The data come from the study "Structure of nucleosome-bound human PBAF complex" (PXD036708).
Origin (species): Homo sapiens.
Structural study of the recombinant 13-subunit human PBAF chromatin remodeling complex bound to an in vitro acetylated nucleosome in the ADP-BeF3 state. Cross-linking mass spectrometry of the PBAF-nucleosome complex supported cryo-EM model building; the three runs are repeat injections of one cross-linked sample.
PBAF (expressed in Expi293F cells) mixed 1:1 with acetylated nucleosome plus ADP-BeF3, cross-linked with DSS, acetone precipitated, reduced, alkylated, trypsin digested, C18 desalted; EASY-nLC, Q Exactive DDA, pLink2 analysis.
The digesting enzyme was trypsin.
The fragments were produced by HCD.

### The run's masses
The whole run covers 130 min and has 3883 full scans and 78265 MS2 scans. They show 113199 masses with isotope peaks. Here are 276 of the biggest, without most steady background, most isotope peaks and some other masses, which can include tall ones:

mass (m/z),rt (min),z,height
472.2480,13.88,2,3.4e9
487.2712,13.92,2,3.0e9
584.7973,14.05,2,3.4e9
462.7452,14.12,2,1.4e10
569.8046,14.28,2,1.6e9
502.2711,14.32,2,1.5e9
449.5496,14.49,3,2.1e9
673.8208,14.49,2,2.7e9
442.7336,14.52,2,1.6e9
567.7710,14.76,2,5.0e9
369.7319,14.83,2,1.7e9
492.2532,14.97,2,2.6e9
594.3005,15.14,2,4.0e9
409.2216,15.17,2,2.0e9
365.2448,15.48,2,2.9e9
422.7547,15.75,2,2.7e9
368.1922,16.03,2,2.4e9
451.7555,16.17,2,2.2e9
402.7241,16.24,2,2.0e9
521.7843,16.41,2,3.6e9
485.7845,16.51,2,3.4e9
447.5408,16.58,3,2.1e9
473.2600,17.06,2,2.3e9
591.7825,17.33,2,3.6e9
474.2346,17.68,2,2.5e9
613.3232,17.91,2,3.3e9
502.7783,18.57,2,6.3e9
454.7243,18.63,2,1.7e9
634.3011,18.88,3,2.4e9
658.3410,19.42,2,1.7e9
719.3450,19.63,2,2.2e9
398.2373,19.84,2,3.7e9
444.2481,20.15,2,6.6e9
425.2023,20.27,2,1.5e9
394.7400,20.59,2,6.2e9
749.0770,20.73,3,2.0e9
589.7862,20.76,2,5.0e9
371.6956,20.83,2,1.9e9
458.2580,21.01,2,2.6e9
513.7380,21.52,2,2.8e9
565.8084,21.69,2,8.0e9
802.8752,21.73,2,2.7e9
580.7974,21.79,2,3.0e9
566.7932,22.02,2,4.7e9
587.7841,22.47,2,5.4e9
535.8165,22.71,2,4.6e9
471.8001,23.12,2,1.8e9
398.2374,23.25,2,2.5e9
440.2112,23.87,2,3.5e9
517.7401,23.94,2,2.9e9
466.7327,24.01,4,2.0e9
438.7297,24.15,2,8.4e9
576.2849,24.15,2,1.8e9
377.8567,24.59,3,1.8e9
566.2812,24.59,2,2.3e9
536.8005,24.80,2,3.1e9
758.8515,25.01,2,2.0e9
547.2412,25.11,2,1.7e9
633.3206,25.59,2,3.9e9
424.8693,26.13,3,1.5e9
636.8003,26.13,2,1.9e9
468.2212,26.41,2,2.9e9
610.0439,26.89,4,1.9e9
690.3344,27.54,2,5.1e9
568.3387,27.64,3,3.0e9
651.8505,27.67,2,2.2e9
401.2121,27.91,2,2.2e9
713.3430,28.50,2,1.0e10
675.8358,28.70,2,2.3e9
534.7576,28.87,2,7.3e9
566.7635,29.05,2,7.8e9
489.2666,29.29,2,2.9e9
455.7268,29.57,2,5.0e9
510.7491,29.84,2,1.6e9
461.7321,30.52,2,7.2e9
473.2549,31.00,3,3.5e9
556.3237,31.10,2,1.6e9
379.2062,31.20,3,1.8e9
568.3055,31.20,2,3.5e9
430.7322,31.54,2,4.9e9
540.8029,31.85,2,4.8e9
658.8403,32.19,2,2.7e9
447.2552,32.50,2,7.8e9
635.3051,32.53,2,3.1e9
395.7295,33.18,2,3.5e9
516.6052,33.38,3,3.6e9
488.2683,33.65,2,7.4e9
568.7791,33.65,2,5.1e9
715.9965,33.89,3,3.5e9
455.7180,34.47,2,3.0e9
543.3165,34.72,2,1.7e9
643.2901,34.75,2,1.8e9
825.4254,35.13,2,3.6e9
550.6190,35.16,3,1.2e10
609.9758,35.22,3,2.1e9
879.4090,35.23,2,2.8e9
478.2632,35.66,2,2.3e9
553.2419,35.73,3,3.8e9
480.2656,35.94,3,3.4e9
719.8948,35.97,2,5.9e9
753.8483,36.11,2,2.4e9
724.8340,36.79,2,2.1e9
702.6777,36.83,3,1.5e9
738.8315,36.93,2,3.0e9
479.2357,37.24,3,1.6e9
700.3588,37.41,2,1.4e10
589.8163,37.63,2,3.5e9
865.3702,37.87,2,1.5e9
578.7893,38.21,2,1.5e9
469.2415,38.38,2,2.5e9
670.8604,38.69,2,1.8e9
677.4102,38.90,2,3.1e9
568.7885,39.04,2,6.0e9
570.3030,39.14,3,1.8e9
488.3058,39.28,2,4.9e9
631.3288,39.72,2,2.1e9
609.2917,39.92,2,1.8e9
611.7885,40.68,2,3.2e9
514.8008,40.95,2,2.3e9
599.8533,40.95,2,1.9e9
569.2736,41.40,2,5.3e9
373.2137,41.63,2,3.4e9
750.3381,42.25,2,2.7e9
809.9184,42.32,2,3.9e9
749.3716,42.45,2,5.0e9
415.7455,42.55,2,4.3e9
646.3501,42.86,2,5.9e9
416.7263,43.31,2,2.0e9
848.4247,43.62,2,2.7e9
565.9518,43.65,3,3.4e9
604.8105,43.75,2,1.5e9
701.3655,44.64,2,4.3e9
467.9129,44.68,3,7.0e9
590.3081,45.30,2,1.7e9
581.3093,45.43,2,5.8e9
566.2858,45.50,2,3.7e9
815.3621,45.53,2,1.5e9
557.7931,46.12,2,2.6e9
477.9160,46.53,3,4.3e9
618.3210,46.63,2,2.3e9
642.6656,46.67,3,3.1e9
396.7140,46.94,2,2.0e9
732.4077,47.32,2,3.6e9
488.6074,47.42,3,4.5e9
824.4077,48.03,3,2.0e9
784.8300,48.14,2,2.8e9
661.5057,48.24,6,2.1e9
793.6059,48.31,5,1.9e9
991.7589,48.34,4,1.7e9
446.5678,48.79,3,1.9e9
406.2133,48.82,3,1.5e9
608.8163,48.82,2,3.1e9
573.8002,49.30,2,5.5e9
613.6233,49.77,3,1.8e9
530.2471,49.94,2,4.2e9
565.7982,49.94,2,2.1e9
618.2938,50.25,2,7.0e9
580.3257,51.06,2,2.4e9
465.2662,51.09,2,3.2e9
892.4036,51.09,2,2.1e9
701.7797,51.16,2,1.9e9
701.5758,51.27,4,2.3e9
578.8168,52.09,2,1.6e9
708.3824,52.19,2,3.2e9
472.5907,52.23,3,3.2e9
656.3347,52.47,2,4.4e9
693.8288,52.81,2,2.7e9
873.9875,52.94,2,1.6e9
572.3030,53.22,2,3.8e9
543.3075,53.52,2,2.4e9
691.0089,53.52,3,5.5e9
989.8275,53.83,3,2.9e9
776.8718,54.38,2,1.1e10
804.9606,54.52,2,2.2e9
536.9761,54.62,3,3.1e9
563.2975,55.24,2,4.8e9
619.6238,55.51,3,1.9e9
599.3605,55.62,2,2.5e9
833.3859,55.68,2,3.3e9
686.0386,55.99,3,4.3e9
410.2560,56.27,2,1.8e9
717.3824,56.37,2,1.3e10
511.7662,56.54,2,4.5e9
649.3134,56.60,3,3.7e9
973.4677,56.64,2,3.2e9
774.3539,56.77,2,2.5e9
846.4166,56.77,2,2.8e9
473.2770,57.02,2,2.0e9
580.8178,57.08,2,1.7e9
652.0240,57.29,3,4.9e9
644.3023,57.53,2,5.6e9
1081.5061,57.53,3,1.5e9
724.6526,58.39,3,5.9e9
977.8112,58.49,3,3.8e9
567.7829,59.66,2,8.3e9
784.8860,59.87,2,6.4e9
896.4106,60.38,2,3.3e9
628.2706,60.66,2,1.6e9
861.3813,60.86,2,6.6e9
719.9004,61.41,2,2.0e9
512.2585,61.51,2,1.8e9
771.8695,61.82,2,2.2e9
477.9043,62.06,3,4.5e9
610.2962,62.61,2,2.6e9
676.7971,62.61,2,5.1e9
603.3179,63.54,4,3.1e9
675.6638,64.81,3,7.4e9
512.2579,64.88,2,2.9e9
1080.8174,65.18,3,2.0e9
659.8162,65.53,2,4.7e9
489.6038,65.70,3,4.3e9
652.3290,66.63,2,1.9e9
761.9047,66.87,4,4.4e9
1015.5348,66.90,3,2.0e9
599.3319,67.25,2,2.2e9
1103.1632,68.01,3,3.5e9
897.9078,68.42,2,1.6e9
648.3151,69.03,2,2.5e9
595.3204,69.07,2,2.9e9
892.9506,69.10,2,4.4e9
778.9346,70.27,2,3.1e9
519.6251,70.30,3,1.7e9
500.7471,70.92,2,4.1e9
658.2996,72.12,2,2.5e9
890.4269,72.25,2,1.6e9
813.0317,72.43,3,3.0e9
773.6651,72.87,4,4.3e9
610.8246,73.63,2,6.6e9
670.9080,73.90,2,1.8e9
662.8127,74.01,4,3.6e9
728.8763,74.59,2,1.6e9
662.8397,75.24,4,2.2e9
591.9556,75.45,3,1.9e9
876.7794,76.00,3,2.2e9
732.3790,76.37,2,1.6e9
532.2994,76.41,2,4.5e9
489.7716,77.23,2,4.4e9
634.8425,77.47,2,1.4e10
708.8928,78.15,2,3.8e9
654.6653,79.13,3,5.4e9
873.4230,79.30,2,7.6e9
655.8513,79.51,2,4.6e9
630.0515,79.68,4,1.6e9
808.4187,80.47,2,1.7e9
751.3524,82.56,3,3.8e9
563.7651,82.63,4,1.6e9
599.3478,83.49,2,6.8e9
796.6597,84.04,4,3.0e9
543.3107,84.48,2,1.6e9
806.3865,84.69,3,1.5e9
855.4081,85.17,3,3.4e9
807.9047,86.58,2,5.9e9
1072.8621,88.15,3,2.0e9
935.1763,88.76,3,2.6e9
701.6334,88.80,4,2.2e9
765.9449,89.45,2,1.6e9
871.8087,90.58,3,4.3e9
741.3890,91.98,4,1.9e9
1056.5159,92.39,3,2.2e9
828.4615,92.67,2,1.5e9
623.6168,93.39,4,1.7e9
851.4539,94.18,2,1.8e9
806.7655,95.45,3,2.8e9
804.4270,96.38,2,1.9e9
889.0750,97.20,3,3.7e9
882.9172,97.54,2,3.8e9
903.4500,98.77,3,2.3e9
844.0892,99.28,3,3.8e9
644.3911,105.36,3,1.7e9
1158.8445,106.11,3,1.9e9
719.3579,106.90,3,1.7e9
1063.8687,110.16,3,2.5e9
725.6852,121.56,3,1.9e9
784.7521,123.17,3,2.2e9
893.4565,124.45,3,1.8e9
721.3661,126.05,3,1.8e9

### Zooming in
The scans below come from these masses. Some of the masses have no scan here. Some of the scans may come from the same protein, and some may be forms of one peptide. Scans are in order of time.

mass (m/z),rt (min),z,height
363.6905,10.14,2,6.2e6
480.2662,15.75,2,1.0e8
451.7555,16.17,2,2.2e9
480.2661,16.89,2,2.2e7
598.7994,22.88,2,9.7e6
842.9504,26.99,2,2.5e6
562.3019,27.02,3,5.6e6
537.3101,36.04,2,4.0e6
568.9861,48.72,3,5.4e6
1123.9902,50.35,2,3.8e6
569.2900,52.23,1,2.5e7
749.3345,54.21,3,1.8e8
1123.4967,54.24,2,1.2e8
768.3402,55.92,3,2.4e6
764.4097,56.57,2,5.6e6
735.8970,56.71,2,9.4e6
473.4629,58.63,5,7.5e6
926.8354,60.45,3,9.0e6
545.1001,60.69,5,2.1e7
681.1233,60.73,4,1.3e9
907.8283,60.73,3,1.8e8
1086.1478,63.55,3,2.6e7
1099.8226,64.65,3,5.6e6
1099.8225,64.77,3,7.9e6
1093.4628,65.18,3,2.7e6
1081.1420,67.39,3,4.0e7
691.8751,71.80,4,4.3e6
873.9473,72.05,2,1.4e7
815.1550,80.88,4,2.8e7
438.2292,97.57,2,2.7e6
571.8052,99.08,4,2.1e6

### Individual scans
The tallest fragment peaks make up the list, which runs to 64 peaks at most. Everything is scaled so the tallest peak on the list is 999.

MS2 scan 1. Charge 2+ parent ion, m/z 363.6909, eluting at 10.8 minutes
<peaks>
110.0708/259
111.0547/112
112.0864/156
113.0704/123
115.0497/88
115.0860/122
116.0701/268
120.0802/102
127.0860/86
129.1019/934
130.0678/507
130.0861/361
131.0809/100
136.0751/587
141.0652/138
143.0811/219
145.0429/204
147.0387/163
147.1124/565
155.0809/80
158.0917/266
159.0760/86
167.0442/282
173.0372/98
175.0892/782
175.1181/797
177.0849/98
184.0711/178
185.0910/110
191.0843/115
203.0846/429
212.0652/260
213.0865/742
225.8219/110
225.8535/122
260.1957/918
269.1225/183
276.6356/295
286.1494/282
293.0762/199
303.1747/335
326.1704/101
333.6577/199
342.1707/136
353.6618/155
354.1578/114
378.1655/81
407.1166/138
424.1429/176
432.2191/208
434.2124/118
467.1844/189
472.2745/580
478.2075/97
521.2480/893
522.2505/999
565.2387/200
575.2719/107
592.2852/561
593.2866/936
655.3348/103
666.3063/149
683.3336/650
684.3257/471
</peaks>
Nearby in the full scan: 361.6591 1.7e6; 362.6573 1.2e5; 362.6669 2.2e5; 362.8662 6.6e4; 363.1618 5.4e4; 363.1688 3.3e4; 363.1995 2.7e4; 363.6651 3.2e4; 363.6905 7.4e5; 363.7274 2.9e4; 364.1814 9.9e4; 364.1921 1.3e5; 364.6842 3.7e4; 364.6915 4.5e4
Identified fragments: a2 (113.0704), y1-H2O (129.1019), y1-NH3 (130.0861), b2 (141.0652), y1 (147.1124), y2 (260.1957), b5 (467.1844), y4 (472.2745), y6 (655.3348)
Peptide: AS[Dehydrated]NPDLK (55%); alternatively ASNPD[Dehydrated]LK (15%)

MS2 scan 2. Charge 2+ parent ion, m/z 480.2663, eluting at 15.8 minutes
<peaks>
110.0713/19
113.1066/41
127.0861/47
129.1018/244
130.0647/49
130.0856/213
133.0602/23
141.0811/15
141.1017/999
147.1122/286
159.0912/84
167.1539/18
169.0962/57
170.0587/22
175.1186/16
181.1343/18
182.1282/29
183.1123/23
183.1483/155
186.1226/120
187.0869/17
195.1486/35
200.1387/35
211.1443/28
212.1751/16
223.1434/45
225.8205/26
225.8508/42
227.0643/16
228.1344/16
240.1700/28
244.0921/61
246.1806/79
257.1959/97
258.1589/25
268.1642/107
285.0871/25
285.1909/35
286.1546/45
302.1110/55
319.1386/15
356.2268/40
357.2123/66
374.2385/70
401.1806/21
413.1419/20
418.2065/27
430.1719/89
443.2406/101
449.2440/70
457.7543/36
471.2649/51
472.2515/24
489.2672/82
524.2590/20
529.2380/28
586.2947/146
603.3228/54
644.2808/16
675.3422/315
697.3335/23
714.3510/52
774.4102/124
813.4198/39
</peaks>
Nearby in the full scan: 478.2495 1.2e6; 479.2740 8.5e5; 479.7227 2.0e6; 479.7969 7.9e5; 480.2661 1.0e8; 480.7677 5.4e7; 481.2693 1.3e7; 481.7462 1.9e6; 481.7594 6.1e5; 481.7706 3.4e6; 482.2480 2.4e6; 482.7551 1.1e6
Identified fragments: y1-H2O (129.1018), y1-NH3 (130.0856), y1 (147.1122), Imm-W (159.0912), b1 (186.1226), internal-QV-CO (200.1387), internal-QV (228.1344), internal-DQ (244.0921), y2 (246.1806), a2 (257.1959), internal-VW-CO (258.1589), b2-NH3 (268.1642), b2 (285.1909), internal-VW (286.1546), internal-WD (302.1110), y3-H2O (356.2268), y3-NH3 (357.2123), y3 (374.2385), internal-VWD (401.1806), internal-WDQ (430.1719), b3 (471.2649), y4 (489.2672), internal-VWDQ (529.2380), b4 (586.2947), y5 (675.3422), b5-NH3 (697.3335), b5 (714.3510), y6 (774.4102), b6 (813.4198)
Peptide: [Carbamidomethyl]-KVWDQVK (50%); alternatively K[Carbamidomethyl]VWDQVK (40%)

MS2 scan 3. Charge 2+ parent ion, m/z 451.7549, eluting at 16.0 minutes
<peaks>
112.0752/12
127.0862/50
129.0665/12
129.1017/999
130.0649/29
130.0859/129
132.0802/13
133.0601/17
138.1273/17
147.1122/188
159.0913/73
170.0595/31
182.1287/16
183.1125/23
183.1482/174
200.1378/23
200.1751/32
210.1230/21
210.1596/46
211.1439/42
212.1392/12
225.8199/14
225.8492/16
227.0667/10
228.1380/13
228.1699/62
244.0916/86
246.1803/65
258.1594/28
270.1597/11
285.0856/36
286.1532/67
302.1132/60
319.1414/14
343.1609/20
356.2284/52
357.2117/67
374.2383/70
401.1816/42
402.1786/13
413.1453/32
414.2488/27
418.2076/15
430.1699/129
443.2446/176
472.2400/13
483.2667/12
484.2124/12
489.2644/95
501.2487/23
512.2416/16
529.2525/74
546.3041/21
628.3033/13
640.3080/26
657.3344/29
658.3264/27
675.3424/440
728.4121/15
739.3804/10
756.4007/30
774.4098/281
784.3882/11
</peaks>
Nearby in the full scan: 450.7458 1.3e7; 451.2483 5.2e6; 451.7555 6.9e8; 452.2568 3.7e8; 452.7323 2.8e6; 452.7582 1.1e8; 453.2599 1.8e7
Identified fragments: y1-H2O (129.1017), y1-NH3 (130.0859), y1 (147.1122), Imm-W (159.0913), a2 (200.1751), b2-H2O (210.1596), b2-NH3 (211.1439), b2 (228.1699), internal-DQ (244.0916), y2 (246.1803), internal-VW-CO (258.1594), internal-VW (286.1532), internal-WD (302.1132), internal-DQV (343.1609), y3-H2O (356.2284), y3-NH3 (357.2117), y3 (374.2383), internal-VWD (401.1816), b3 (414.2488), internal-WDQ (430.1699), p-NH3²⁺ (443.2446), y4-NH3 (472.2400), y4 (489.2644), b5-NH3 (640.3080), b5 (657.3344), y5 (675.3424), b6-NH3 (739.3804), b6 (756.4007), y6 (774.4098)
Peptide: KVWDQVK (99%)

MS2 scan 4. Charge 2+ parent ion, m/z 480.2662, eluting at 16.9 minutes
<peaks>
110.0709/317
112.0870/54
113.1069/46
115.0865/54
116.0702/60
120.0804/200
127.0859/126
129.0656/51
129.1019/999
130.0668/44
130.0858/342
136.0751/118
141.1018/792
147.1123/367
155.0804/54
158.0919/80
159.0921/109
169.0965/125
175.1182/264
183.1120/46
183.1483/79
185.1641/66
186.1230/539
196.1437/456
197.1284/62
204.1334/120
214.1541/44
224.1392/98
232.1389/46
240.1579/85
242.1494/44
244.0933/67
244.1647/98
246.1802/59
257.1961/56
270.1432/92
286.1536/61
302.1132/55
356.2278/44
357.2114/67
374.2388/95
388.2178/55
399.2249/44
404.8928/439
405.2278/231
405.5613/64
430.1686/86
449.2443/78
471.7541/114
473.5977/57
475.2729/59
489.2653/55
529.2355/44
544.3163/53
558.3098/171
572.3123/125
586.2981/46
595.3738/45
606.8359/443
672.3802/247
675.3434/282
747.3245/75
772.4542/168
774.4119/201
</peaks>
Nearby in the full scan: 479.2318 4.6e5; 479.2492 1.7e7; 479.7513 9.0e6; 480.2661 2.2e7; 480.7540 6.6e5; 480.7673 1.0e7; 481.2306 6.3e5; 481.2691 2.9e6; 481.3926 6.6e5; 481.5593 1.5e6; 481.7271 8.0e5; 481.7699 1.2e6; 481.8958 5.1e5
Identified fragments: y1-H2O (129.1019), y1-NH3 (130.0858), y1 (147.1123), Imm-W (159.0921), b1 (186.1230), y2 (246.1802), a2 (257.1961), y3-H2O (356.2278), y3-NH3 (357.2114), y3 (374.2388), internal-WDQ (430.1686), p-NH3²⁺ (471.7541), y4 (489.2653), internal-VWDQ (529.2355), b4 (586.2981), y5 (675.3434), y6 (774.4119)
Peptide: [Carbamidomethyl]-KVWDQVK (50%); alternatively K[Carbamidomethyl]VWDQVK (40%)

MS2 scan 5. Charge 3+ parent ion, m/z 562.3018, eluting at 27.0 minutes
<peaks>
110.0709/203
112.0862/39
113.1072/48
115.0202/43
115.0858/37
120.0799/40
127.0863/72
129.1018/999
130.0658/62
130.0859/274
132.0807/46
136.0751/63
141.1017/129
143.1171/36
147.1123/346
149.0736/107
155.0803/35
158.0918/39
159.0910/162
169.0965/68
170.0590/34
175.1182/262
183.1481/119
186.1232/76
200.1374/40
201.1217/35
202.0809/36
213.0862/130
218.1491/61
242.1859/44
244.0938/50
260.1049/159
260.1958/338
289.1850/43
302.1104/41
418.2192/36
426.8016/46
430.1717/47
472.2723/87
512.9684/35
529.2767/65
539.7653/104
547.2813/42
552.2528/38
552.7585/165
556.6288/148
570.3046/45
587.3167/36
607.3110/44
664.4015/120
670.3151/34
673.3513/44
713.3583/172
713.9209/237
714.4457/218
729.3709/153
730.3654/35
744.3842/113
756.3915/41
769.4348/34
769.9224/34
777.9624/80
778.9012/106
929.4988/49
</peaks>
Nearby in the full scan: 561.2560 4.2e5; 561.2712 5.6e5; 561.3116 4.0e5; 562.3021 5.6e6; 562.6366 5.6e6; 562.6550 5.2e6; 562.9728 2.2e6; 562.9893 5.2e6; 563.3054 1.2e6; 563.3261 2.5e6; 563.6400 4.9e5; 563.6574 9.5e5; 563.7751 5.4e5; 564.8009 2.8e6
Identified fragments: y1-H2O (129.1018), y1-NH3 (130.0859), y1 (147.1123), Imm-W (159.0910), y2-H2O (242.1859), y2 (260.1958), internal-WDQ (430.1717), y4 (472.2723), b4 (529.2767), p-NH3³⁺ (556.6288), y10-NH3²⁺ (570.3046), b10²⁺ (607.3110), y6 (673.3513), b12²⁺ (713.3583), y12²⁺ (729.3709), y7 (744.3842), b6 (756.3915), y13²⁺ (778.9012), y8 (929.4988)
Peptide: KVWDQVK[Carbamidomethyl]ASNPDLK (90%)

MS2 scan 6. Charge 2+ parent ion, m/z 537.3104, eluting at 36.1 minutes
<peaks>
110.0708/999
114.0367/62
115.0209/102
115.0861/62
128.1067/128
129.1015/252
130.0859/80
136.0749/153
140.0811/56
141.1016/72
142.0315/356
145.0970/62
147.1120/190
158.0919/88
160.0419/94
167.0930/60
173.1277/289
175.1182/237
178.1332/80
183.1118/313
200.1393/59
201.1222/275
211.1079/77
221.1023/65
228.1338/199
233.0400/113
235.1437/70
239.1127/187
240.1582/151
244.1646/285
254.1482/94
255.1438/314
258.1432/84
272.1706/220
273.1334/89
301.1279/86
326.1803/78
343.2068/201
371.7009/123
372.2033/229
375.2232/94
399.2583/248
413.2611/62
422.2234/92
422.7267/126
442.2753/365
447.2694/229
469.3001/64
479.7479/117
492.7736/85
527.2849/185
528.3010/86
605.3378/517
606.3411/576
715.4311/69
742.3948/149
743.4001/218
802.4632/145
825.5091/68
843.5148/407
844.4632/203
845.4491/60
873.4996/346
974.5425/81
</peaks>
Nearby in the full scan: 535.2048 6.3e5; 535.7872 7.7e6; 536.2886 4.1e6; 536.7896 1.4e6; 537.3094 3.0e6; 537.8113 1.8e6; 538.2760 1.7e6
Identified fragments: y1-H2O (129.1015), y1-NH3 (130.0859), y1 (147.1120), a2 (173.1277), b2-H2O (183.1118), b2 (201.1222), y2 (244.1646), b3-H2O (254.1482), p-H2O²⁺ (528.3010), y7 (715.4311), y8 (802.4632), y9 (873.4996), y10 (974.5425)
Peptide: VTASSGITIPK (99%)

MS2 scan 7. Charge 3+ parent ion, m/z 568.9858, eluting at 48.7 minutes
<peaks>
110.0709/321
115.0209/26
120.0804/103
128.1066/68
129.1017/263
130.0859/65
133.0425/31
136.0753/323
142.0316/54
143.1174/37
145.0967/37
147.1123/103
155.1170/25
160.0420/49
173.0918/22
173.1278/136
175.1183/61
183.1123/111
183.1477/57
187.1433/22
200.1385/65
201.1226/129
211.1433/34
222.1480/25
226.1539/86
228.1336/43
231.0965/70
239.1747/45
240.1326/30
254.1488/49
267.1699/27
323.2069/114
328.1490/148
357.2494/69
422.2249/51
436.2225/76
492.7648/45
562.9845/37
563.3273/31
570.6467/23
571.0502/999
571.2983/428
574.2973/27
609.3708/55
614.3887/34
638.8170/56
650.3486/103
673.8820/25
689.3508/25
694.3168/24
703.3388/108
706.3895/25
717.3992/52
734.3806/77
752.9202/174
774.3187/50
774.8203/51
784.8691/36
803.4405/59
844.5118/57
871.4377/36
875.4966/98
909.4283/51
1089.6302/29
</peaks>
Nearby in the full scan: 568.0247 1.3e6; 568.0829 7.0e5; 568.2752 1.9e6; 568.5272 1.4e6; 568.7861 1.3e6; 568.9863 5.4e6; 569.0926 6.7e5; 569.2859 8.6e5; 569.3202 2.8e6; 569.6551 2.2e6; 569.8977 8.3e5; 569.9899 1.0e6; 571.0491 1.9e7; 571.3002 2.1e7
Identified fragments: a2 (173.1278), b2-H2O (183.1123), b2 (201.1226), y2 (231.0965), b3-H2O (254.1488), internal-PKP (323.2069), y3 (328.1490), p-H2O³⁺ (562.9845), y6 (650.3486), y13²⁺ (673.8820), y14²⁺ (717.3992), y15²⁺ (752.9202), y16²⁺ (803.4405), y8 (875.4966), y10 (1089.6302)
Peptide: VTASSGITIPKPPKPPD (99%)

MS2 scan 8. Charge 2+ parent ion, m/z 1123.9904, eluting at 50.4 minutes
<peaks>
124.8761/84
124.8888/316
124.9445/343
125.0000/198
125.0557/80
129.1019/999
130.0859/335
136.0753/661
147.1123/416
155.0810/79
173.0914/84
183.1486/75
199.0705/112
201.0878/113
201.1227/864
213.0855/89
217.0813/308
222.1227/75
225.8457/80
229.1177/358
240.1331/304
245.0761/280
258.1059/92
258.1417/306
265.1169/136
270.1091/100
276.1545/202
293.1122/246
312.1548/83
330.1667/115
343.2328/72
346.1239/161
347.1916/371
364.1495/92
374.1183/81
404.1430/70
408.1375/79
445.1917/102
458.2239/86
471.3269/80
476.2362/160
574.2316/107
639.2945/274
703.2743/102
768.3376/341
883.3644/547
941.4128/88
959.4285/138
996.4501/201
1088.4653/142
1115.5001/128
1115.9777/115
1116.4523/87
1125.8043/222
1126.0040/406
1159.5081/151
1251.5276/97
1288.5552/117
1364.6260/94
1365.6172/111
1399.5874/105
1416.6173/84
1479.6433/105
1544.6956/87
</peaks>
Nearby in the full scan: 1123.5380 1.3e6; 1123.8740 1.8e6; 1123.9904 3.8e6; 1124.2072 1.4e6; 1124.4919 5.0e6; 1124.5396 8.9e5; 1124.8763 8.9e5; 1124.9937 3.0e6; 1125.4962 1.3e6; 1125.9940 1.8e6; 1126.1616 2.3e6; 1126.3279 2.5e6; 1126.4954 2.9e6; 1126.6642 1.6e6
Identified fragments: y1-H2O (129.1019), y1-NH3 (130.0859), Imm-Y (136.0753), y1 (147.1123), internal-EA-CO (173.0914), internal-TD-H2O (199.0705), internal-EA (201.0878), a2 (201.1227), internal-TD (217.0813), b2 (229.1177), internal-DE (245.0761), internal-QE (258.1059), y2-H2O (258.1417), internal-EY-CO (265.1169), y2 (276.1545), internal-EY (293.1122), b3-H2O (312.1548), b3 (330.1667), internal-TDE (346.1239), y3 (347.1916), internal-YEA (364.1495), internal-DEE (374.1183), internal-N[Deamidated]EY (408.1375), b4 (445.1917), y4-H2O (458.2239), y4 (476.2362), b5 (574.2316), y5 (639.2945), b6 (703.2743), y6 (768.3376), y7 (883.3644), b8-H2O (941.4128), b8 (959.4285), y8 (996.4501), b9 (1088.4653), y9 (1159.5081), b10 (1251.5276), y10 (1288.5552), b11 (1364.6260), y11-NH3 (1399.5874), y11 (1416.6173), b12 (1479.6433), y12 (1544.6956)
Peptide: DLTDEEKQEYLN[Deamidated]EYEAEK (99%)

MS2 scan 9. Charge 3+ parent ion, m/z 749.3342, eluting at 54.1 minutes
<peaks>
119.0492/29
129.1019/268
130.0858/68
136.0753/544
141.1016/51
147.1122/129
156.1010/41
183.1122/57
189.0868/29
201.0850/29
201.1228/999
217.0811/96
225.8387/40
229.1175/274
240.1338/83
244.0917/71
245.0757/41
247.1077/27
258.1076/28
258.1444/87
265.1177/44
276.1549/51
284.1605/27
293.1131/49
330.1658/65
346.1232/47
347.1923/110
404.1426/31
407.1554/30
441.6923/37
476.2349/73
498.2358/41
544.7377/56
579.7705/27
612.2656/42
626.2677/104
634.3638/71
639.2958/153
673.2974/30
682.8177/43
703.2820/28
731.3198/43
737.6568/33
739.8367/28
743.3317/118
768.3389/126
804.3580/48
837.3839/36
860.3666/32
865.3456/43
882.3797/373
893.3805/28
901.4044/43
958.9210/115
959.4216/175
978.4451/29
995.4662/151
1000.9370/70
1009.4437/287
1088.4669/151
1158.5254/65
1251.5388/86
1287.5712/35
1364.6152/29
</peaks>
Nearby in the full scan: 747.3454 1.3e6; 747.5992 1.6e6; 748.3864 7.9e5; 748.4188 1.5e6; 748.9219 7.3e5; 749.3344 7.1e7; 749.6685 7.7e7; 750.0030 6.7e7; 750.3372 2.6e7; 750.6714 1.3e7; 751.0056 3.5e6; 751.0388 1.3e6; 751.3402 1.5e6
Against scan 8, this peptide measures about 0.99 Da lighter. Recurring here: that scan's b10, b11, y1, y2, y3, y4, y5 and y6. Shifted by that mass: that scan's y7 to 882.3797, y8 to 995.4662, y9 to 1158.5254, y10 to 1287.5712.
Identified fragments: y1-H2O (129.1019), y1-NH3 (130.0858), Imm-Y (136.0753), y1 (147.1122), internal-TD-CO (189.0868), internal-EA (201.0850), a2 (201.1228), internal-TD (217.0811), b2 (229.1175), internal-NE (244.0917), internal-DE (245.0757), internal-QE (258.1076), y2-H2O (258.1444), internal-EY-CO (265.1177), y2 (276.1549), internal-EY (293.1131), b3 (330.1658), internal-TDE (346.1232), y3 (347.1923), internal-NEY (407.1554), y7²⁺ (441.6923), y4 (476.2349), y8²⁺ (498.2358), b9²⁺ (544.7377), y9²⁺ (579.7705), b10²⁺ (626.2677), y5 (639.2958), y16³⁺ (673.2974), b11²⁺ (682.8177), b6 (703.2820), b12-NH3²⁺ (731.3198), b12²⁺ (739.8367), p-H2O³⁺ (743.3317), y6 (768.3389), b13²⁺ (804.3580), y7-NH3 (865.3456), y7 (882.3797), y14²⁺ (901.4044), y15²⁺ (958.9210), b8 (959.4216), y8-NH3 (978.4451), y8 (995.4662), y16-NH3²⁺ (1000.9370), y16²⁺ (1009.4437), b9 (1088.4669), y9 (1158.5254), b10 (1251.5388), y10 (1287.5712), b11 (1364.6152)
Peptide: DLTDEEKQEYLNEYEAEK (99%)

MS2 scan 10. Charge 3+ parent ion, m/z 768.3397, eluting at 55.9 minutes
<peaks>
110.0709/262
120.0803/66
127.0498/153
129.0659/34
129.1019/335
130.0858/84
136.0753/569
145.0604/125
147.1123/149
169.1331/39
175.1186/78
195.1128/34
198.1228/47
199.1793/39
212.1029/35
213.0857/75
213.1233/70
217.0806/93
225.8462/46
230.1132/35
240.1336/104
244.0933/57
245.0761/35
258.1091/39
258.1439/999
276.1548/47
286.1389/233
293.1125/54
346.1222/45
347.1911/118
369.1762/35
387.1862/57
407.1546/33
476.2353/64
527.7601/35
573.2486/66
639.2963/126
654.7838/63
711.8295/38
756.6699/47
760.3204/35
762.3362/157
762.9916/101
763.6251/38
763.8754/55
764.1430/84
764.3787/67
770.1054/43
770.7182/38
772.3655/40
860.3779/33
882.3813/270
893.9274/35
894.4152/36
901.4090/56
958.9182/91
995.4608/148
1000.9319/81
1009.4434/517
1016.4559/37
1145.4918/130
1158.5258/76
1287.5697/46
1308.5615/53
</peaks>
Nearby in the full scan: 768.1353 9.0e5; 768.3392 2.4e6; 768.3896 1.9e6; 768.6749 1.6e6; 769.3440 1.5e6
Relative to scan 9, the neutral mass is about 57.02 Da heavier. Recurring here: scan 9's y5, y7, y8, y9, y10, y14²⁺, y15²⁺ and y16²⁺. Moved by the same mass, divided by the ion's charge: scan 9's b2 to 286.1389, b3 to 387.1862, b8 to 1016.4559, b9 to 1145.4918, b9²⁺ to 573.2486.
Identified fragments: y1-H2O (129.1019), y1-NH3 (130.0858), Imm-Y (136.0753), a1 (145.0604), y1 (147.1123), internal-TD (217.0806), internal-QE-CO (230.1132), internal-NE (244.0933), internal-DE (245.0761), internal-QE (258.1091), a2 (258.1439), y2 (276.1548), b2 (286.1389), internal-EY (293.1125), internal-TDE (346.1222), y3 (347.1911), b3-H2O (369.1762), b3 (387.1862), internal-NEY (407.1546), y4 (476.2353), b9²⁺ (573.2486), y5 (639.2963), b10²⁺ (654.7838), p-H2O³⁺ (762.3362), y12²⁺ (772.3655), y7 (882.3813), y14²⁺ (901.4090), y15²⁺ (958.9182), y8 (995.4608), y16-NH3²⁺ (1000.9319), y16²⁺ (1009.4434), b8 (1016.4559), b9 (1145.4918), y9 (1158.5258), y10 (1287.5697), b10 (1308.5615)
Peptide: [Carbamidomethyl]-DLTDEEKQEYLNEYEAEK (50%); alternatively D[Carbamidomethyl]LTDEEKQEYLNEYEAEK (20%)

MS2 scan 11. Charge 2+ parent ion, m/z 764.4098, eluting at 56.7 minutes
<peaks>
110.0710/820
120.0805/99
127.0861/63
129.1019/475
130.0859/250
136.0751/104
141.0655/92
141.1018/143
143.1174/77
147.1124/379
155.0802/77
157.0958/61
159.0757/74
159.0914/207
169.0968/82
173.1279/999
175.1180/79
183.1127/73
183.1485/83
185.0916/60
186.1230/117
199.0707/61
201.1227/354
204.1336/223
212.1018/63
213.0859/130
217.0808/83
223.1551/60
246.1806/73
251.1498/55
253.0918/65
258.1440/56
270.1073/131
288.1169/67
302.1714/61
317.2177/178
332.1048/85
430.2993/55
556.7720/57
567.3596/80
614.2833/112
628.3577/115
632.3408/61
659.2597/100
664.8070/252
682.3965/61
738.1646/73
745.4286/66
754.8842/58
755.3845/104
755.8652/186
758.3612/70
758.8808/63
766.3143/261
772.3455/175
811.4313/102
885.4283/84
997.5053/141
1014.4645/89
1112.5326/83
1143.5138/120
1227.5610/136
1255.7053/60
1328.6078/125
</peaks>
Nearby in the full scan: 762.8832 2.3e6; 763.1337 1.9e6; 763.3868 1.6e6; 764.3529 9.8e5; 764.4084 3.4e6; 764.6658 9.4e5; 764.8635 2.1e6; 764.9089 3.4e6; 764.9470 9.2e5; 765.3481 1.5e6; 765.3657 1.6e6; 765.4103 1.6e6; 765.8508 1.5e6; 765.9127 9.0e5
Identified fragments: y1-H2O (129.1019), y1-NH3 (130.0859), b2-H2O (141.0655), y1 (147.1124), b2 (159.0757), Imm-W (159.0914), y2-H2O (186.1230), y2 (204.1336), y3 (317.2177), y10²⁺ (628.3577), y5 (632.3408), y6 (745.4286), y10 (1255.7053)
Peptide: ASNPDLK[Carbamidomethyl]LWEIGK (60%); alternatively ASNPD[Carbamidomethyl]LKLWEIGK (15%)

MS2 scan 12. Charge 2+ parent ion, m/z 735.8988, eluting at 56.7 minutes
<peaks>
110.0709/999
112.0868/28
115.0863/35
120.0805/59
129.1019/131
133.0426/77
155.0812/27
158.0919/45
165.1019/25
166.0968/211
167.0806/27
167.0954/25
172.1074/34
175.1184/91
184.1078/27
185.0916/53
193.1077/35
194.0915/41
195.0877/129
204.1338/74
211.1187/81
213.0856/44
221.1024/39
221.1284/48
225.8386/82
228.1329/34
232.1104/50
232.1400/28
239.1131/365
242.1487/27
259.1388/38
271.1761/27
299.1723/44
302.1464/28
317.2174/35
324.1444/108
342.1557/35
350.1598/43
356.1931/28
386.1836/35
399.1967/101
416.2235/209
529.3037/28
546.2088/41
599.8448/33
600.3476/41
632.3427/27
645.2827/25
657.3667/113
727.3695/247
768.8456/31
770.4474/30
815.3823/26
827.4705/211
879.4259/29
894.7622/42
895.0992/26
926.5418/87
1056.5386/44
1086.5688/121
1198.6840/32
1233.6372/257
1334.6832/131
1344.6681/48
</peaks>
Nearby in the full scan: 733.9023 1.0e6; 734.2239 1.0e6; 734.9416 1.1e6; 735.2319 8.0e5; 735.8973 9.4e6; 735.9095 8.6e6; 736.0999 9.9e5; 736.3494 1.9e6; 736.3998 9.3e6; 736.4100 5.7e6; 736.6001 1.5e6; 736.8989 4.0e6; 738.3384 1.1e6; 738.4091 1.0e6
Identified fragments: y1-H2O (129.1019), y2 (204.1338), y3 (317.2174), y10²⁺ (599.8448), y10²⁺ 13C (600.3476), y5 (632.3427), y10 (1198.6840)
Peptide: ASNPDLKLWEIGK (90%)

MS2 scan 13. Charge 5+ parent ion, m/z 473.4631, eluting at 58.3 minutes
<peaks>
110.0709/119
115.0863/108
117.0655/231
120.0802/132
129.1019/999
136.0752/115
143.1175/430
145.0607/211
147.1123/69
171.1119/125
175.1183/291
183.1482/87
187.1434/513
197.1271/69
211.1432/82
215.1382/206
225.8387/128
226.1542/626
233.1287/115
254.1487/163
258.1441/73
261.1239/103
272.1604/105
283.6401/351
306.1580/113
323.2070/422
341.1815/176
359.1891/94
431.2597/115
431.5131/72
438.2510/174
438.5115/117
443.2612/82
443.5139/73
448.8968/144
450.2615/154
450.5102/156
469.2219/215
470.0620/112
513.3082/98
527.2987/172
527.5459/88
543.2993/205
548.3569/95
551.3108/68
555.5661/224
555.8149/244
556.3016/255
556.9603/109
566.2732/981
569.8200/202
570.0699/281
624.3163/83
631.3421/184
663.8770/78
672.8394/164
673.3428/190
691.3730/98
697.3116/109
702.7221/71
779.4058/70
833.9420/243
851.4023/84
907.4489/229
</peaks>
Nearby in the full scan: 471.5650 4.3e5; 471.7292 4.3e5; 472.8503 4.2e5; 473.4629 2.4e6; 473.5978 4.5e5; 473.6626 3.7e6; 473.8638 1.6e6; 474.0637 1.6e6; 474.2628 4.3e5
Identified fragments: a2 (117.0655), Imm-Y (136.0752), b2 (145.0607), y1 (175.1183), internal-GIT-H2O (254.1487), b3 (258.1441), internal-GIT (272.1604), y4²⁺ (283.6401), y2 (306.1580), internal-PKP (323.2070), b4-H2O (341.1815), b4 (359.1891), y11³⁺ (448.8968), y3 (469.2219), p-NH3⁵⁺ (470.0620), internal-PKPPK (548.3569), b6-H2O (551.3108), y14³⁺ (556.3016), y4 (566.2732), y10²⁺ (624.3163), y16³⁺ (631.3421), y11²⁺ (672.8394), y11²⁺ 13C (673.3428), y5 (697.3116), y18³⁺ (702.7221), y14²⁺ (833.9420), y7 (907.4489)
Peptide: SGITIPKPPKPPDKPLMPYMR (99%)

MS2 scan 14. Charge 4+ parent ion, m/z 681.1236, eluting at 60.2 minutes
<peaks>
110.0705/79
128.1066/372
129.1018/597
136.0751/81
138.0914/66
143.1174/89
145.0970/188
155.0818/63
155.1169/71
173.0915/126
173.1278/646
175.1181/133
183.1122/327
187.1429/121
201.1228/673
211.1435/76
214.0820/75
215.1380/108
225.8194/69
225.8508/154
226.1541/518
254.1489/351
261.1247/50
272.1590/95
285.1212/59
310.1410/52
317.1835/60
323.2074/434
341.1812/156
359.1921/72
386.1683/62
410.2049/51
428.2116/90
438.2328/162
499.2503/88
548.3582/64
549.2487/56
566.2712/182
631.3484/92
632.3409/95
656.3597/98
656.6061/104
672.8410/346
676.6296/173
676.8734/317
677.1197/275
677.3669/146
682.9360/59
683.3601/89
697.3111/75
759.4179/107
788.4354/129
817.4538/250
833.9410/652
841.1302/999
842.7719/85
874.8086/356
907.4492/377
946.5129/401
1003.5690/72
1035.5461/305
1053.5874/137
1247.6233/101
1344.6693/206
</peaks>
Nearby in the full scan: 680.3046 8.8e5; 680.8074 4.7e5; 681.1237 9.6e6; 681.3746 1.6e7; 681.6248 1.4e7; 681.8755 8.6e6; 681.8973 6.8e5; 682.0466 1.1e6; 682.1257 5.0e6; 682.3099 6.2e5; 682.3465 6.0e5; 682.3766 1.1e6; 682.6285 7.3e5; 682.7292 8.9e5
Compared with scan 13, the neutral mass is about 358.19 Da heavier. Recurring here: that scan's y1, y4, y5, y7, y11²⁺, y14²⁺ and y16³⁺.
Identified fragments: Imm-Y (136.0751), internal-TA-CO (145.0970), internal-TA-H2O (155.0818), internal-TA (173.0915), a2 (173.1278), y1 (175.1181), b2-H2O (183.1122), internal-IT-CO (187.1429), b2 (201.1228), internal-IP (211.1435), internal-IT (215.1380), internal-PK (226.1541), b3-H2O (254.1489), internal-PY (261.1247), b3 (272.1590), internal-PPD (310.1410), internal-PKP (323.2074), b4-H2O (341.1812), b4 (359.1921), b5-H2O (428.2116), internal-KPPD (438.2328), y4-NH3 (549.2487), y4 (566.2712), y16³⁺ (631.3484), internal-PPKPPD (632.3409), y24⁴⁺ (656.3597), y24⁴⁺ 13C (656.6061), y11²⁺ (672.8410), p-H2O⁴⁺ (676.6296), p-NH3⁴⁺ (676.8734), p-NH3⁴⁺ 13C (677.1197), p-NH3⁴⁺ 13C2 (677.3669), y5 (697.3111), y20³⁺ (759.4179), y21³⁺ (788.4354), y22³⁺ (817.4538), y14²⁺ (833.9410), y23³⁺ (841.1302), y24³⁺ (874.8086), y7 (907.4492), y16²⁺ (946.5129), y8 (1035.5461), y18²⁺ (1053.5874), y10 (1247.6233), y11 (1344.6693)
Peptide: VTASSGITIPKPPKPPDKPLMPYMR (99%)

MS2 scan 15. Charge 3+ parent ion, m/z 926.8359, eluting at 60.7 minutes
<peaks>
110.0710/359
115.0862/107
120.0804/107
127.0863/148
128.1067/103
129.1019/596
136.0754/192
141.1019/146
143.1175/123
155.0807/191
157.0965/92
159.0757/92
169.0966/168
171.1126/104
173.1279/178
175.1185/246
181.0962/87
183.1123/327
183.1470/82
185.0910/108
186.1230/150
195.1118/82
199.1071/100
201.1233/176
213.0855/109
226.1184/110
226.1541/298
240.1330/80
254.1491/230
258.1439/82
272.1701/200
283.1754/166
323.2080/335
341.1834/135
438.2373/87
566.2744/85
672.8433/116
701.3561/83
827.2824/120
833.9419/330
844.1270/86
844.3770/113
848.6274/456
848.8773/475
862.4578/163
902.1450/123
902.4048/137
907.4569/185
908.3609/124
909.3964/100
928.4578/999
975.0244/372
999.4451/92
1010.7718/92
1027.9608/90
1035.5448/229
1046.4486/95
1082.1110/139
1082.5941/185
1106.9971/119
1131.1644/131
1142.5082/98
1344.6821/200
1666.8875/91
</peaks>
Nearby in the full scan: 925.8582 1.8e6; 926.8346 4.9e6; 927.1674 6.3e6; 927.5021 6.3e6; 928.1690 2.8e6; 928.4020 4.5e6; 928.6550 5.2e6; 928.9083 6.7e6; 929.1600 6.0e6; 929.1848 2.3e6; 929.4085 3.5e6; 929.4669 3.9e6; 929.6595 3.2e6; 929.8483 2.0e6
Identified fragments: Imm-Y (136.0754), a2 (173.1279), y1 (175.1185), b2-H2O (183.1123), b2 (201.1233), internal-SGI-H2O (240.1330), b3-H2O (254.1491), internal-SGI (258.1439), internal-PPK (323.2080), b4-H2O (341.1834), internal-KPPD (438.2373), y4 (566.2744), y11²⁺ (672.8433), y14²⁺ (833.9419), y7 (907.4569), y16²⁺ (975.0244), y8 (1035.5448), y11 (1344.6821), y14 (1666.8875)
Peptide: VTASSGITIPK[Carbamidomethyl]PPKPPDKPLMPYMR (35%)

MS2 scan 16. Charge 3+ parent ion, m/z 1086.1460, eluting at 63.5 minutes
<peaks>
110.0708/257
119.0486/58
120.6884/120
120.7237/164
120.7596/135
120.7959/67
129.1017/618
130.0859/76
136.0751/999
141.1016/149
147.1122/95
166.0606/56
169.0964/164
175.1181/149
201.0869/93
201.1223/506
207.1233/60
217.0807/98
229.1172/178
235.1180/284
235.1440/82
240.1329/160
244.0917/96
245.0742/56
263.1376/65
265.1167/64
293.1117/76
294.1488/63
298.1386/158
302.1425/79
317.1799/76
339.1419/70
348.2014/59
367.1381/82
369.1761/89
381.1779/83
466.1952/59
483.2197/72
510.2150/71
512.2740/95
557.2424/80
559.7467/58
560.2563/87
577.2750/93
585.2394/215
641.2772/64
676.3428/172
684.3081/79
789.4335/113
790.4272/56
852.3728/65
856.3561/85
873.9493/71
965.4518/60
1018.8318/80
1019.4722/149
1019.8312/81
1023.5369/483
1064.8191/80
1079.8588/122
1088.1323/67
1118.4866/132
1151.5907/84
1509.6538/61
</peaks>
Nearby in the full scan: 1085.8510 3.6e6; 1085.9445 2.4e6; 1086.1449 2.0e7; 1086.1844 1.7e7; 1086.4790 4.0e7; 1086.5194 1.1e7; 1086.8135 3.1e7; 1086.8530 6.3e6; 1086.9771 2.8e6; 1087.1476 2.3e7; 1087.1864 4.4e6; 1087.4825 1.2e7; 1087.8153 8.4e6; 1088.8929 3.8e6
Identified fragments: y1-H2O (129.1017), y1-NH3 (130.0859), Imm-Y (136.0751), y1 (147.1122), a2 (201.1223), b2 (229.1172), y2 (294.1488), y3-CH4SO (317.1799), y3 (381.1779), y4 (510.2150), y7-CH4SO (852.3728), y8-CH4SO (965.4518), p-CH4SO³⁺ (1064.8191)
Peptide: DLTDEEKQEYLNEYEAEKIEYNESM[Oxidation]K (60%)

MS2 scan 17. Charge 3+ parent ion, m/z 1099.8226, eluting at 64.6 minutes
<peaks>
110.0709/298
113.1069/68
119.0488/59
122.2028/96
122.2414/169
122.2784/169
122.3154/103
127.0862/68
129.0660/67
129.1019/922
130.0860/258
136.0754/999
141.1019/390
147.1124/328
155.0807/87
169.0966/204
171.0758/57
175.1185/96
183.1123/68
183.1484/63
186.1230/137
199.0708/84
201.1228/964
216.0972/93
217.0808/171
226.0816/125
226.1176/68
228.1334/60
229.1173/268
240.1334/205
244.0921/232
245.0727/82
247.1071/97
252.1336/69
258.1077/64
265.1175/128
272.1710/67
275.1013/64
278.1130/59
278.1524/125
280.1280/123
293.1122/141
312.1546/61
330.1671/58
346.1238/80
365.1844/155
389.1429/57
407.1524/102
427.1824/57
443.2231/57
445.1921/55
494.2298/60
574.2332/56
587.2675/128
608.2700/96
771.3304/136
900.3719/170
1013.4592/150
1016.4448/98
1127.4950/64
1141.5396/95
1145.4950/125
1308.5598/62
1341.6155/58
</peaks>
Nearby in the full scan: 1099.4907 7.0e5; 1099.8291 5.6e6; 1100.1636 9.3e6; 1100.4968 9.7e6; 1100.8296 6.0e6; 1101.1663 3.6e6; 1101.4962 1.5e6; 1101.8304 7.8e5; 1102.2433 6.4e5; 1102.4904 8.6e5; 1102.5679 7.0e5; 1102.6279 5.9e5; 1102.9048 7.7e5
Relative to scan 9, this peptide measures about 1051.47 Da heavier. The peaks in common include that scan's b2, b3 and y1.
Identified fragments: y1-H2O (129.1019), y1-NH3 (130.0860), Imm-Y (136.0754), y1 (147.1124), internal-TD-H2O (199.0708), a2 (201.1228), internal-NE-CO (216.0972), internal-TD (217.0808), internal-NE-H2O (226.0816), internal-LN (228.1334), b2 (229.1173), internal-NE (244.0921), internal-QE (258.1077), internal-EY-CO (265.1175), internal-EY-H2O (275.1013), internal-YN (278.1130), y2 (278.1524), internal-EY (293.1122), b3-H2O (312.1546), b3 (330.1671), internal-TDE (346.1238), y3 (365.1844), internal-NEY-H2O (389.1429), internal-NEY (407.1524), b4-H2O (427.1824), internal-EK[Carbamidomethyl]Q (443.2231), b4 (445.1921), y4 (494.2298), b5 (574.2332), y5 (608.2700), y6 (771.3304), y7 (900.3719), y8 (1013.4592), b8 (1016.4448), b9-H2O (1127.4950), y9 (1141.5396), b9 (1145.4950), b10 (1308.5598), y11 (1341.6155)
Peptide: DLTDEEK[Carbamidomethyl]QEYLNEYEAEKIEYNESMK (50%); alternatively DLTDEE[Carbamidomethyl]KQEYLNEYEAEKIEYNESMK (15%)

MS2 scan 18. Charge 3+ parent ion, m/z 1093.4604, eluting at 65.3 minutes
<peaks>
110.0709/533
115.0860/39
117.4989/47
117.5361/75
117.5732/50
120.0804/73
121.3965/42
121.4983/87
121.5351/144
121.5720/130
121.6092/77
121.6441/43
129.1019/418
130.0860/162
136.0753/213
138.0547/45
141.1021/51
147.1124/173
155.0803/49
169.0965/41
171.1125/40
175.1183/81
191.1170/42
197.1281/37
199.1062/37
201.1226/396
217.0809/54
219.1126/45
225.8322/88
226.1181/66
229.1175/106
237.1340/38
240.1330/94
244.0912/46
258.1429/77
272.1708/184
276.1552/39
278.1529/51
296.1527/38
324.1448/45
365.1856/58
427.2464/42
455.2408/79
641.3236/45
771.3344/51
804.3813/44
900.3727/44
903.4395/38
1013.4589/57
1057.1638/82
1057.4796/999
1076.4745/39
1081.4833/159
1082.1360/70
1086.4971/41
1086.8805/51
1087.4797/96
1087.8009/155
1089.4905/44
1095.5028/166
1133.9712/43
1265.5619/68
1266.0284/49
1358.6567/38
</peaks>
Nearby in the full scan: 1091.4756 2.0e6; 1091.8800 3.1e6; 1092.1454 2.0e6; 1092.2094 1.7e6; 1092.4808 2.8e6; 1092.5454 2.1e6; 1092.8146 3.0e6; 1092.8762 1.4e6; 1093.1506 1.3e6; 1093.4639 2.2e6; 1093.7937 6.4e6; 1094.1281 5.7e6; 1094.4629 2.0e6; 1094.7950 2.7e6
Identified fragments: y1-H2O (129.1019), y1-NH3 (130.0860), Imm-Y (136.0753), y1 (147.1124), a2 (201.1226), b2 (229.1175), y2 (278.1529), y3 (365.1856), y6 (771.3344), y7 (900.3727), y8 (1013.4589), p-NH3³⁺ (1087.8009)
Peptide: DLTDEEKQEYLNEYEAEKIEYNESMK and a calcium ion in place of two protons (+37.947 Da), position not fixed by the fragments (40%)

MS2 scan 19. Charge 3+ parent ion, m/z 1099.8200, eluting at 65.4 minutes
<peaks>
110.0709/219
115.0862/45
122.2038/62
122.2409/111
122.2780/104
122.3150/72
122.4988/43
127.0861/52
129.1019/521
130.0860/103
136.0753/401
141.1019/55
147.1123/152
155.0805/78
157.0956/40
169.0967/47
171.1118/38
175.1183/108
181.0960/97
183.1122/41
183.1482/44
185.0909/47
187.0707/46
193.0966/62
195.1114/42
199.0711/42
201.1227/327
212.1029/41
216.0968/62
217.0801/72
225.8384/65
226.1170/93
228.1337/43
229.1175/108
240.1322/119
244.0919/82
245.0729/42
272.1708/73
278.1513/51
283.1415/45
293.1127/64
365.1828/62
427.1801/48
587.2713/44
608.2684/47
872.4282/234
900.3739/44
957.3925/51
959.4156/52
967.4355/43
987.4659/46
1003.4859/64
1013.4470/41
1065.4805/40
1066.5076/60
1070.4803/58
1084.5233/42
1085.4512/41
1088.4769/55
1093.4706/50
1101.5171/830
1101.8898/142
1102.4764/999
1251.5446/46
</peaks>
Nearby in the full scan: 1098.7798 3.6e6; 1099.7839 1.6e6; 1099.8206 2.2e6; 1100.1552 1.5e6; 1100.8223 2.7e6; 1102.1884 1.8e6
Identified fragments: y1-H2O (129.1019), y1-NH3 (130.0860), Imm-Y (136.0753), y1 (147.1123), a2 (201.1227), b2 (229.1175), y2 (278.1513), y3 (365.1828), b4-H2O (427.1801), y5 (608.2684), y7 (900.3739), b8 (959.4156), y15²⁺ (967.4355), y8 (1013.4470), b9-H2O (1070.4803), b9 (1088.4769), b10 (1251.5446)
Peptide: DLTDEEKQEYLNEYEAEK[Carbamidomethyl]IEYNESMK (15%); alternatively DLTDEEKQEYLNEYEAEKIE[Carbamidomethyl]YNESMK (10%); alternatively DLTDEEKQEYLNEYEAE[Carbamidomethyl]KIEYNESMK (5%)

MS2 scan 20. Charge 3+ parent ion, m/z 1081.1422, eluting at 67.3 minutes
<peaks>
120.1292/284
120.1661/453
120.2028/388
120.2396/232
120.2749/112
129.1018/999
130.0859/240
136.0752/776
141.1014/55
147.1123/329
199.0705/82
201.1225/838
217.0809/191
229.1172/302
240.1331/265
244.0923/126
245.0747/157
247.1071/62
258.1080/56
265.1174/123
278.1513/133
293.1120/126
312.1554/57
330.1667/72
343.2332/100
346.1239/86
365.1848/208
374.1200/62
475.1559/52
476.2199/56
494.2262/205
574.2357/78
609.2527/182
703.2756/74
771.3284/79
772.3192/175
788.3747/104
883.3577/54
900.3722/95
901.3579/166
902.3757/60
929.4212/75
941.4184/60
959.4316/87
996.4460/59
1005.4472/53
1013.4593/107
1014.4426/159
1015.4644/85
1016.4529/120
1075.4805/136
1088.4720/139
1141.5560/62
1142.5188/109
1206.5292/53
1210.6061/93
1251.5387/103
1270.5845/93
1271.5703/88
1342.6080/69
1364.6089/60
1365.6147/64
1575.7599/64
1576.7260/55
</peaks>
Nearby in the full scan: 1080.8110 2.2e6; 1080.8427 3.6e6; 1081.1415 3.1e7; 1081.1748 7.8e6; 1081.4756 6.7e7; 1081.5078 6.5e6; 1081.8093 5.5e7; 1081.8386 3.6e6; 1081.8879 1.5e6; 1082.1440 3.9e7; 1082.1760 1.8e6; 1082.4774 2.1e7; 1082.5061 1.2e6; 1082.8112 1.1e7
Compared with scan 8, the neutral mass is about 994.44 Da heavier. Shared peaks include that scan's b3, b5, b6, b8, b9, b10, b11 and y1.
Identified fragments: y1-H2O (129.1018), y1-NH3 (130.0859), Imm-Y (136.0752), y1 (147.1123), internal-TD-H2O (199.0705), a2 (201.1225), internal-TD (217.0809), b2 (229.1172), internal-NE (244.0923), internal-DE (245.0747), internal-QE (258.1080), internal-EY-CO (265.1174), y2 (278.1513), internal-EY (293.1120), b3-H2O (312.1554), b3 (330.1667), internal-TDE (346.1239), y3 (365.1848), internal-DEE (374.1200), y4-H2O (476.2199), y4 (494.2262), b5 (574.2357), y5 (609.2527), b6 (703.2756), y6 (772.3192), y7-H2O (883.3577), y7 (901.3579), b8-H2O (941.4184), b8 (959.4316), y8-H2O (996.4460), y8 (1014.4426), p-NH3³⁺ (1075.4805), b9 (1088.4720), y9 (1142.5188), b10 (1251.5387), y10 (1271.5703), y11 (1342.6080), b11 (1364.6089), b22-H2O²⁺ (1365.6147)
Peptide: DLTDEEKQEYLNEYEAEKIEYN[Deamidated]ESMK (99%)

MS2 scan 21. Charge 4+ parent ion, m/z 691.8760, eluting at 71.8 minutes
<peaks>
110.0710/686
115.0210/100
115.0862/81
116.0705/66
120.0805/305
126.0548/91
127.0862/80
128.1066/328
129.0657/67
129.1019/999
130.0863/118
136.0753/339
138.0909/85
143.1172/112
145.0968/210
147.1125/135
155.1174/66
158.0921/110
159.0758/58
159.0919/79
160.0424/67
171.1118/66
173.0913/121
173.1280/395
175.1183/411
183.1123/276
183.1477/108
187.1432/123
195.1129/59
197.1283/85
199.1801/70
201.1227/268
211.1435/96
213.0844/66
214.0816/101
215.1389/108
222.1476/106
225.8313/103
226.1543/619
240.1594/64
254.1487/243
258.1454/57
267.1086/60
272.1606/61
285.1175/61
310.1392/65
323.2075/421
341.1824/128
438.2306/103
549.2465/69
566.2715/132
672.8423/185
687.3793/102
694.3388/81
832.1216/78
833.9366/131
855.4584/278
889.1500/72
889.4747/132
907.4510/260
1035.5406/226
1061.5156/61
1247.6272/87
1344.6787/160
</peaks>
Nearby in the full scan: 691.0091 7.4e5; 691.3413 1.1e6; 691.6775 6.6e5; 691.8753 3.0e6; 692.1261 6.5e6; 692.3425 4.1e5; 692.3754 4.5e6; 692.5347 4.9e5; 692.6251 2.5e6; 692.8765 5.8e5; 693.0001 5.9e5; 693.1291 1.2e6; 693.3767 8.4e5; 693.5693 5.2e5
Identified fragments: Imm-Y (136.0753), y1-NH3 (158.0921), a2 (173.1280), y1 (175.1183), b2-H2O (183.1123), b2 (201.1227), b3-H2O (254.1487), internal-SGI (258.1454), b3 (272.1606), internal-PPD (310.1392), internal-PPK (323.2075), b4-H2O (341.1824), internal-KPPD (438.2306), y4-NH3 (549.2465), y4 (566.2715), y11²⁺ (672.8423), p-H2O⁴⁺ (687.3793), y14²⁺ (833.9366), y23³⁺ (855.4584), y24³⁺ (889.1500), y7 (907.4510), y8 (1035.5406), y10 (1247.6272), y11 (1344.6787)
Peptide: VTASSGITIPK[Carbamyl]PPKPPDKPLMPYMR (20%); alternatively VTASSGITIPKPPK[Carbamyl]PPDKPLMPYMR (10%)

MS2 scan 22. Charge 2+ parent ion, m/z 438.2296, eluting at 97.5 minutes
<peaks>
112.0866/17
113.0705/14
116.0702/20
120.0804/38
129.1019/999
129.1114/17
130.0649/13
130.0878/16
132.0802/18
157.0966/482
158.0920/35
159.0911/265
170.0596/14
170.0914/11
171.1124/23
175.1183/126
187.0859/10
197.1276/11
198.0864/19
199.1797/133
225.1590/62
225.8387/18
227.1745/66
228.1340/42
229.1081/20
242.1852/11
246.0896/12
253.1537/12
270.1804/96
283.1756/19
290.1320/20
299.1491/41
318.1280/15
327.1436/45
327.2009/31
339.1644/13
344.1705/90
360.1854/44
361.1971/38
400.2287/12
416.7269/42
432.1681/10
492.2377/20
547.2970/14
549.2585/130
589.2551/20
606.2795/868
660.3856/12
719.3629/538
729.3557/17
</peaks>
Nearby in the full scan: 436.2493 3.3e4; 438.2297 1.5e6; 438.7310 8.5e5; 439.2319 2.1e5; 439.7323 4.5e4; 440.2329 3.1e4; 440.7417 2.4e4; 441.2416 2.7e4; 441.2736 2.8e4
Identified fragments: Imm-R-NH3 (112.0866), a1 (129.1019), Imm-R (129.1114), b1 (157.0966), y1-NH3 (158.0920), Imm-W (159.0911), internal-IG (171.1124), y1 (175.1183), internal-IGG (228.1340), a2 (242.1852), internal-GGM (246.0896), b2 (270.1804), internal-MW-CO (290.1320), internal-MW (318.1280), b3 (327.2009), y2-NH3 (344.1705), y6²⁺ (360.1854), y2 (361.1971), internal-GGMW (432.1681), y3 (492.2377), y4 (549.2585), y5-NH3 (589.2551), y5 (606.2795), y6 (719.3629)
Peptide: [Carbamyl]-IIGGMWR (85%)

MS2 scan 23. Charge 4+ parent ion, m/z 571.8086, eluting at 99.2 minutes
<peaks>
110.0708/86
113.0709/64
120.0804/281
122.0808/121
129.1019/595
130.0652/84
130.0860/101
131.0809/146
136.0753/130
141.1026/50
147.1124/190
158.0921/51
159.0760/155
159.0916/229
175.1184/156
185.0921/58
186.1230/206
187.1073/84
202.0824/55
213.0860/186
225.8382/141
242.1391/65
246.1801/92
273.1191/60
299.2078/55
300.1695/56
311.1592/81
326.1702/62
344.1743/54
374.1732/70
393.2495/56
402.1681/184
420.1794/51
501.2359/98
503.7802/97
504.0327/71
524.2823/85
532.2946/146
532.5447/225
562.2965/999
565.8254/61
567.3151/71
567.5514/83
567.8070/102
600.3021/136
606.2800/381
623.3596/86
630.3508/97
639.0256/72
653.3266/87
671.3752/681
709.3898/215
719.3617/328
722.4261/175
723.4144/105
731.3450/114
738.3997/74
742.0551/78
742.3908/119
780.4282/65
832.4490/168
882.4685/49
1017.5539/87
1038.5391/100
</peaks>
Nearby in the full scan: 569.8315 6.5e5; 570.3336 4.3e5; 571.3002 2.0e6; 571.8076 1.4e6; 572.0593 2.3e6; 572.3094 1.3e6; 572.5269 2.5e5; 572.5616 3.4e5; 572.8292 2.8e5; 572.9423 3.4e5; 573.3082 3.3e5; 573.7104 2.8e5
Compared with scan 22, this peptide measures about 1408.76 Da heavier. Shared peaks include that scan's y1, y5 and y6.
Identified fragments: a2 (131.0809), y1-NH3 (158.0921), b2 (159.0760), Imm-W (159.0916), y1 (175.1184), b3 (273.1191), internal-IGK (299.2078), internal-PDL (326.1702), y2-NH3 (344.1743), y17⁴⁺ (503.7802), y17⁴⁺ 13C (504.0327), y18⁴⁺ (532.2946), y18⁴⁺ 13C (532.5447), y10²⁺ (565.8254), p-NH3⁴⁺ (567.5514), p-NH3⁴⁺ 13C (567.8070), y5 (606.2800), y11²⁺ (630.3508), y16³⁺ (639.0256), y17³⁺ (671.3752), y18³⁺ (709.3898), y6 (719.3617), y19³⁺ (738.3997), y7 (832.4490), y9 (1017.5539)
Peptide: ASNPDLKLWEIGKIIGGMWR (99%)

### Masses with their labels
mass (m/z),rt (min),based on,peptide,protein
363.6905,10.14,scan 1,AS[Dehydrated]NPDLK (uncertain),"SMARCE1, if the peptide is right"
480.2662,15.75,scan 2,[Carbamidomethyl]-KVWDQVK (site uncertain),SMARCE1
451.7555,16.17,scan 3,KVWDQVK,SMARCE1
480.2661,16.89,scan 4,[Carbamidomethyl]-KVWDQVK (site uncertain),SMARCE1
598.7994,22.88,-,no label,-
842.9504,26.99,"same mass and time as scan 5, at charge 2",KVWDQVK[Carbamidomethyl]ASNPDLK,SMARCE1
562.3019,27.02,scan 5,KVWDQVK[Carbamidomethyl]ASNPDLK,SMARCE1
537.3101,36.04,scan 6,VTASSGITIPK,SMARCE1
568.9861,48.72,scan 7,VTASSGITIPKPPKPPD,SMARCE1
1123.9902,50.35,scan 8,DLTDEEKQEYLN[Deamidated]EYEAEK,SMARCE1
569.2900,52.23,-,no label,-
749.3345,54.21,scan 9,DLTDEEKQEYLNEYEAEK,SMARCE1
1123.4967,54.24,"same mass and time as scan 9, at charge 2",DLTDEEKQEYLNEYEAEK,SMARCE1
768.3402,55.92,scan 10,[Carbamidomethyl]-DLTDEEKQEYLNEYEAEK (uncertain),"SMARCE1, if the peptide is right"
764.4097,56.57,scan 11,ASNPDLK[Carbamidomethyl]LWEIGK (uncertain),"SMARCE1, if the peptide is right"
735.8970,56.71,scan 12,ASNPDLKLWEIGK,SMARCE1
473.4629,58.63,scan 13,SGITIPKPPKPPDKPLMPYMR,SMARCE1
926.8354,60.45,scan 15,VTASSGITIPK[Carbamidomethyl]PPKPPDKPLMPYMR (only a guess),"SMARCE1, if the peptide is right"
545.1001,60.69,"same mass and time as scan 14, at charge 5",VTASSGITIPKPPKPPDKPLMPYMR,SMARCE1
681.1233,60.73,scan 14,VTASSGITIPKPPKPPDKPLMPYMR,SMARCE1
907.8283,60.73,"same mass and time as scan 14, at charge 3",VTASSGITIPKPPKPPDKPLMPYMR,SMARCE1
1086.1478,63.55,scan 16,DLTDEEKQEYLNEYEAEKIEYNESM[Oxidation]K (uncertain),"SMARCE1, if the peptide is right"
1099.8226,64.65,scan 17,DLTDEEK[Carbamidomethyl]QEYLNEYEAEKIEYNESMK (uncertain),"SMARCE1, if the peptide is right"
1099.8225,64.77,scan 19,DLTDEEKQEYLNEYEAEK[Carbamidomethyl]IEYNESMK (only a guess),"SMARCE1, if the peptide is right"
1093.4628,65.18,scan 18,DLTDEEKQEYLNEYEAEKIEYNESMK with a calcium ion in place of two protons (+37.947 Da); the site is not settled (only a guess),"SMARCE1, if the peptide is right"
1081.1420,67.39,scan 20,DLTDEEKQEYLNEYEAEKIEYN[Deamidated]ESMK,SMARCE1
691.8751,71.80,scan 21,VTASSGITIPK[Carbamyl]PPKPPDKPLMPYMR (only a guess),"SMARCE1, if the peptide is right"
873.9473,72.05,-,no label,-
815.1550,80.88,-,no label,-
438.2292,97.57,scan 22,[Carbamyl]-IIGGMWR,SMARCE1
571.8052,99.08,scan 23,ASNPDLKLWEIGKIIGGMWR,SMARCE1

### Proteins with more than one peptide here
- Scans 2, 3, 4, 5, 6, 7, 8, 9, 12, 13, 14, 20, 22 and 23: 11 peptides of SWI/SNF-related matrix-associated actin-dependent regulator of chromatin subfamily E member 1 (SMARCE1, Q969G3). These scans cover residues 51-75 and 79-131 of its 411 residues. Scans 1, 10, 11, 15, 16, 17, 18, 19 and 21 may belong here too.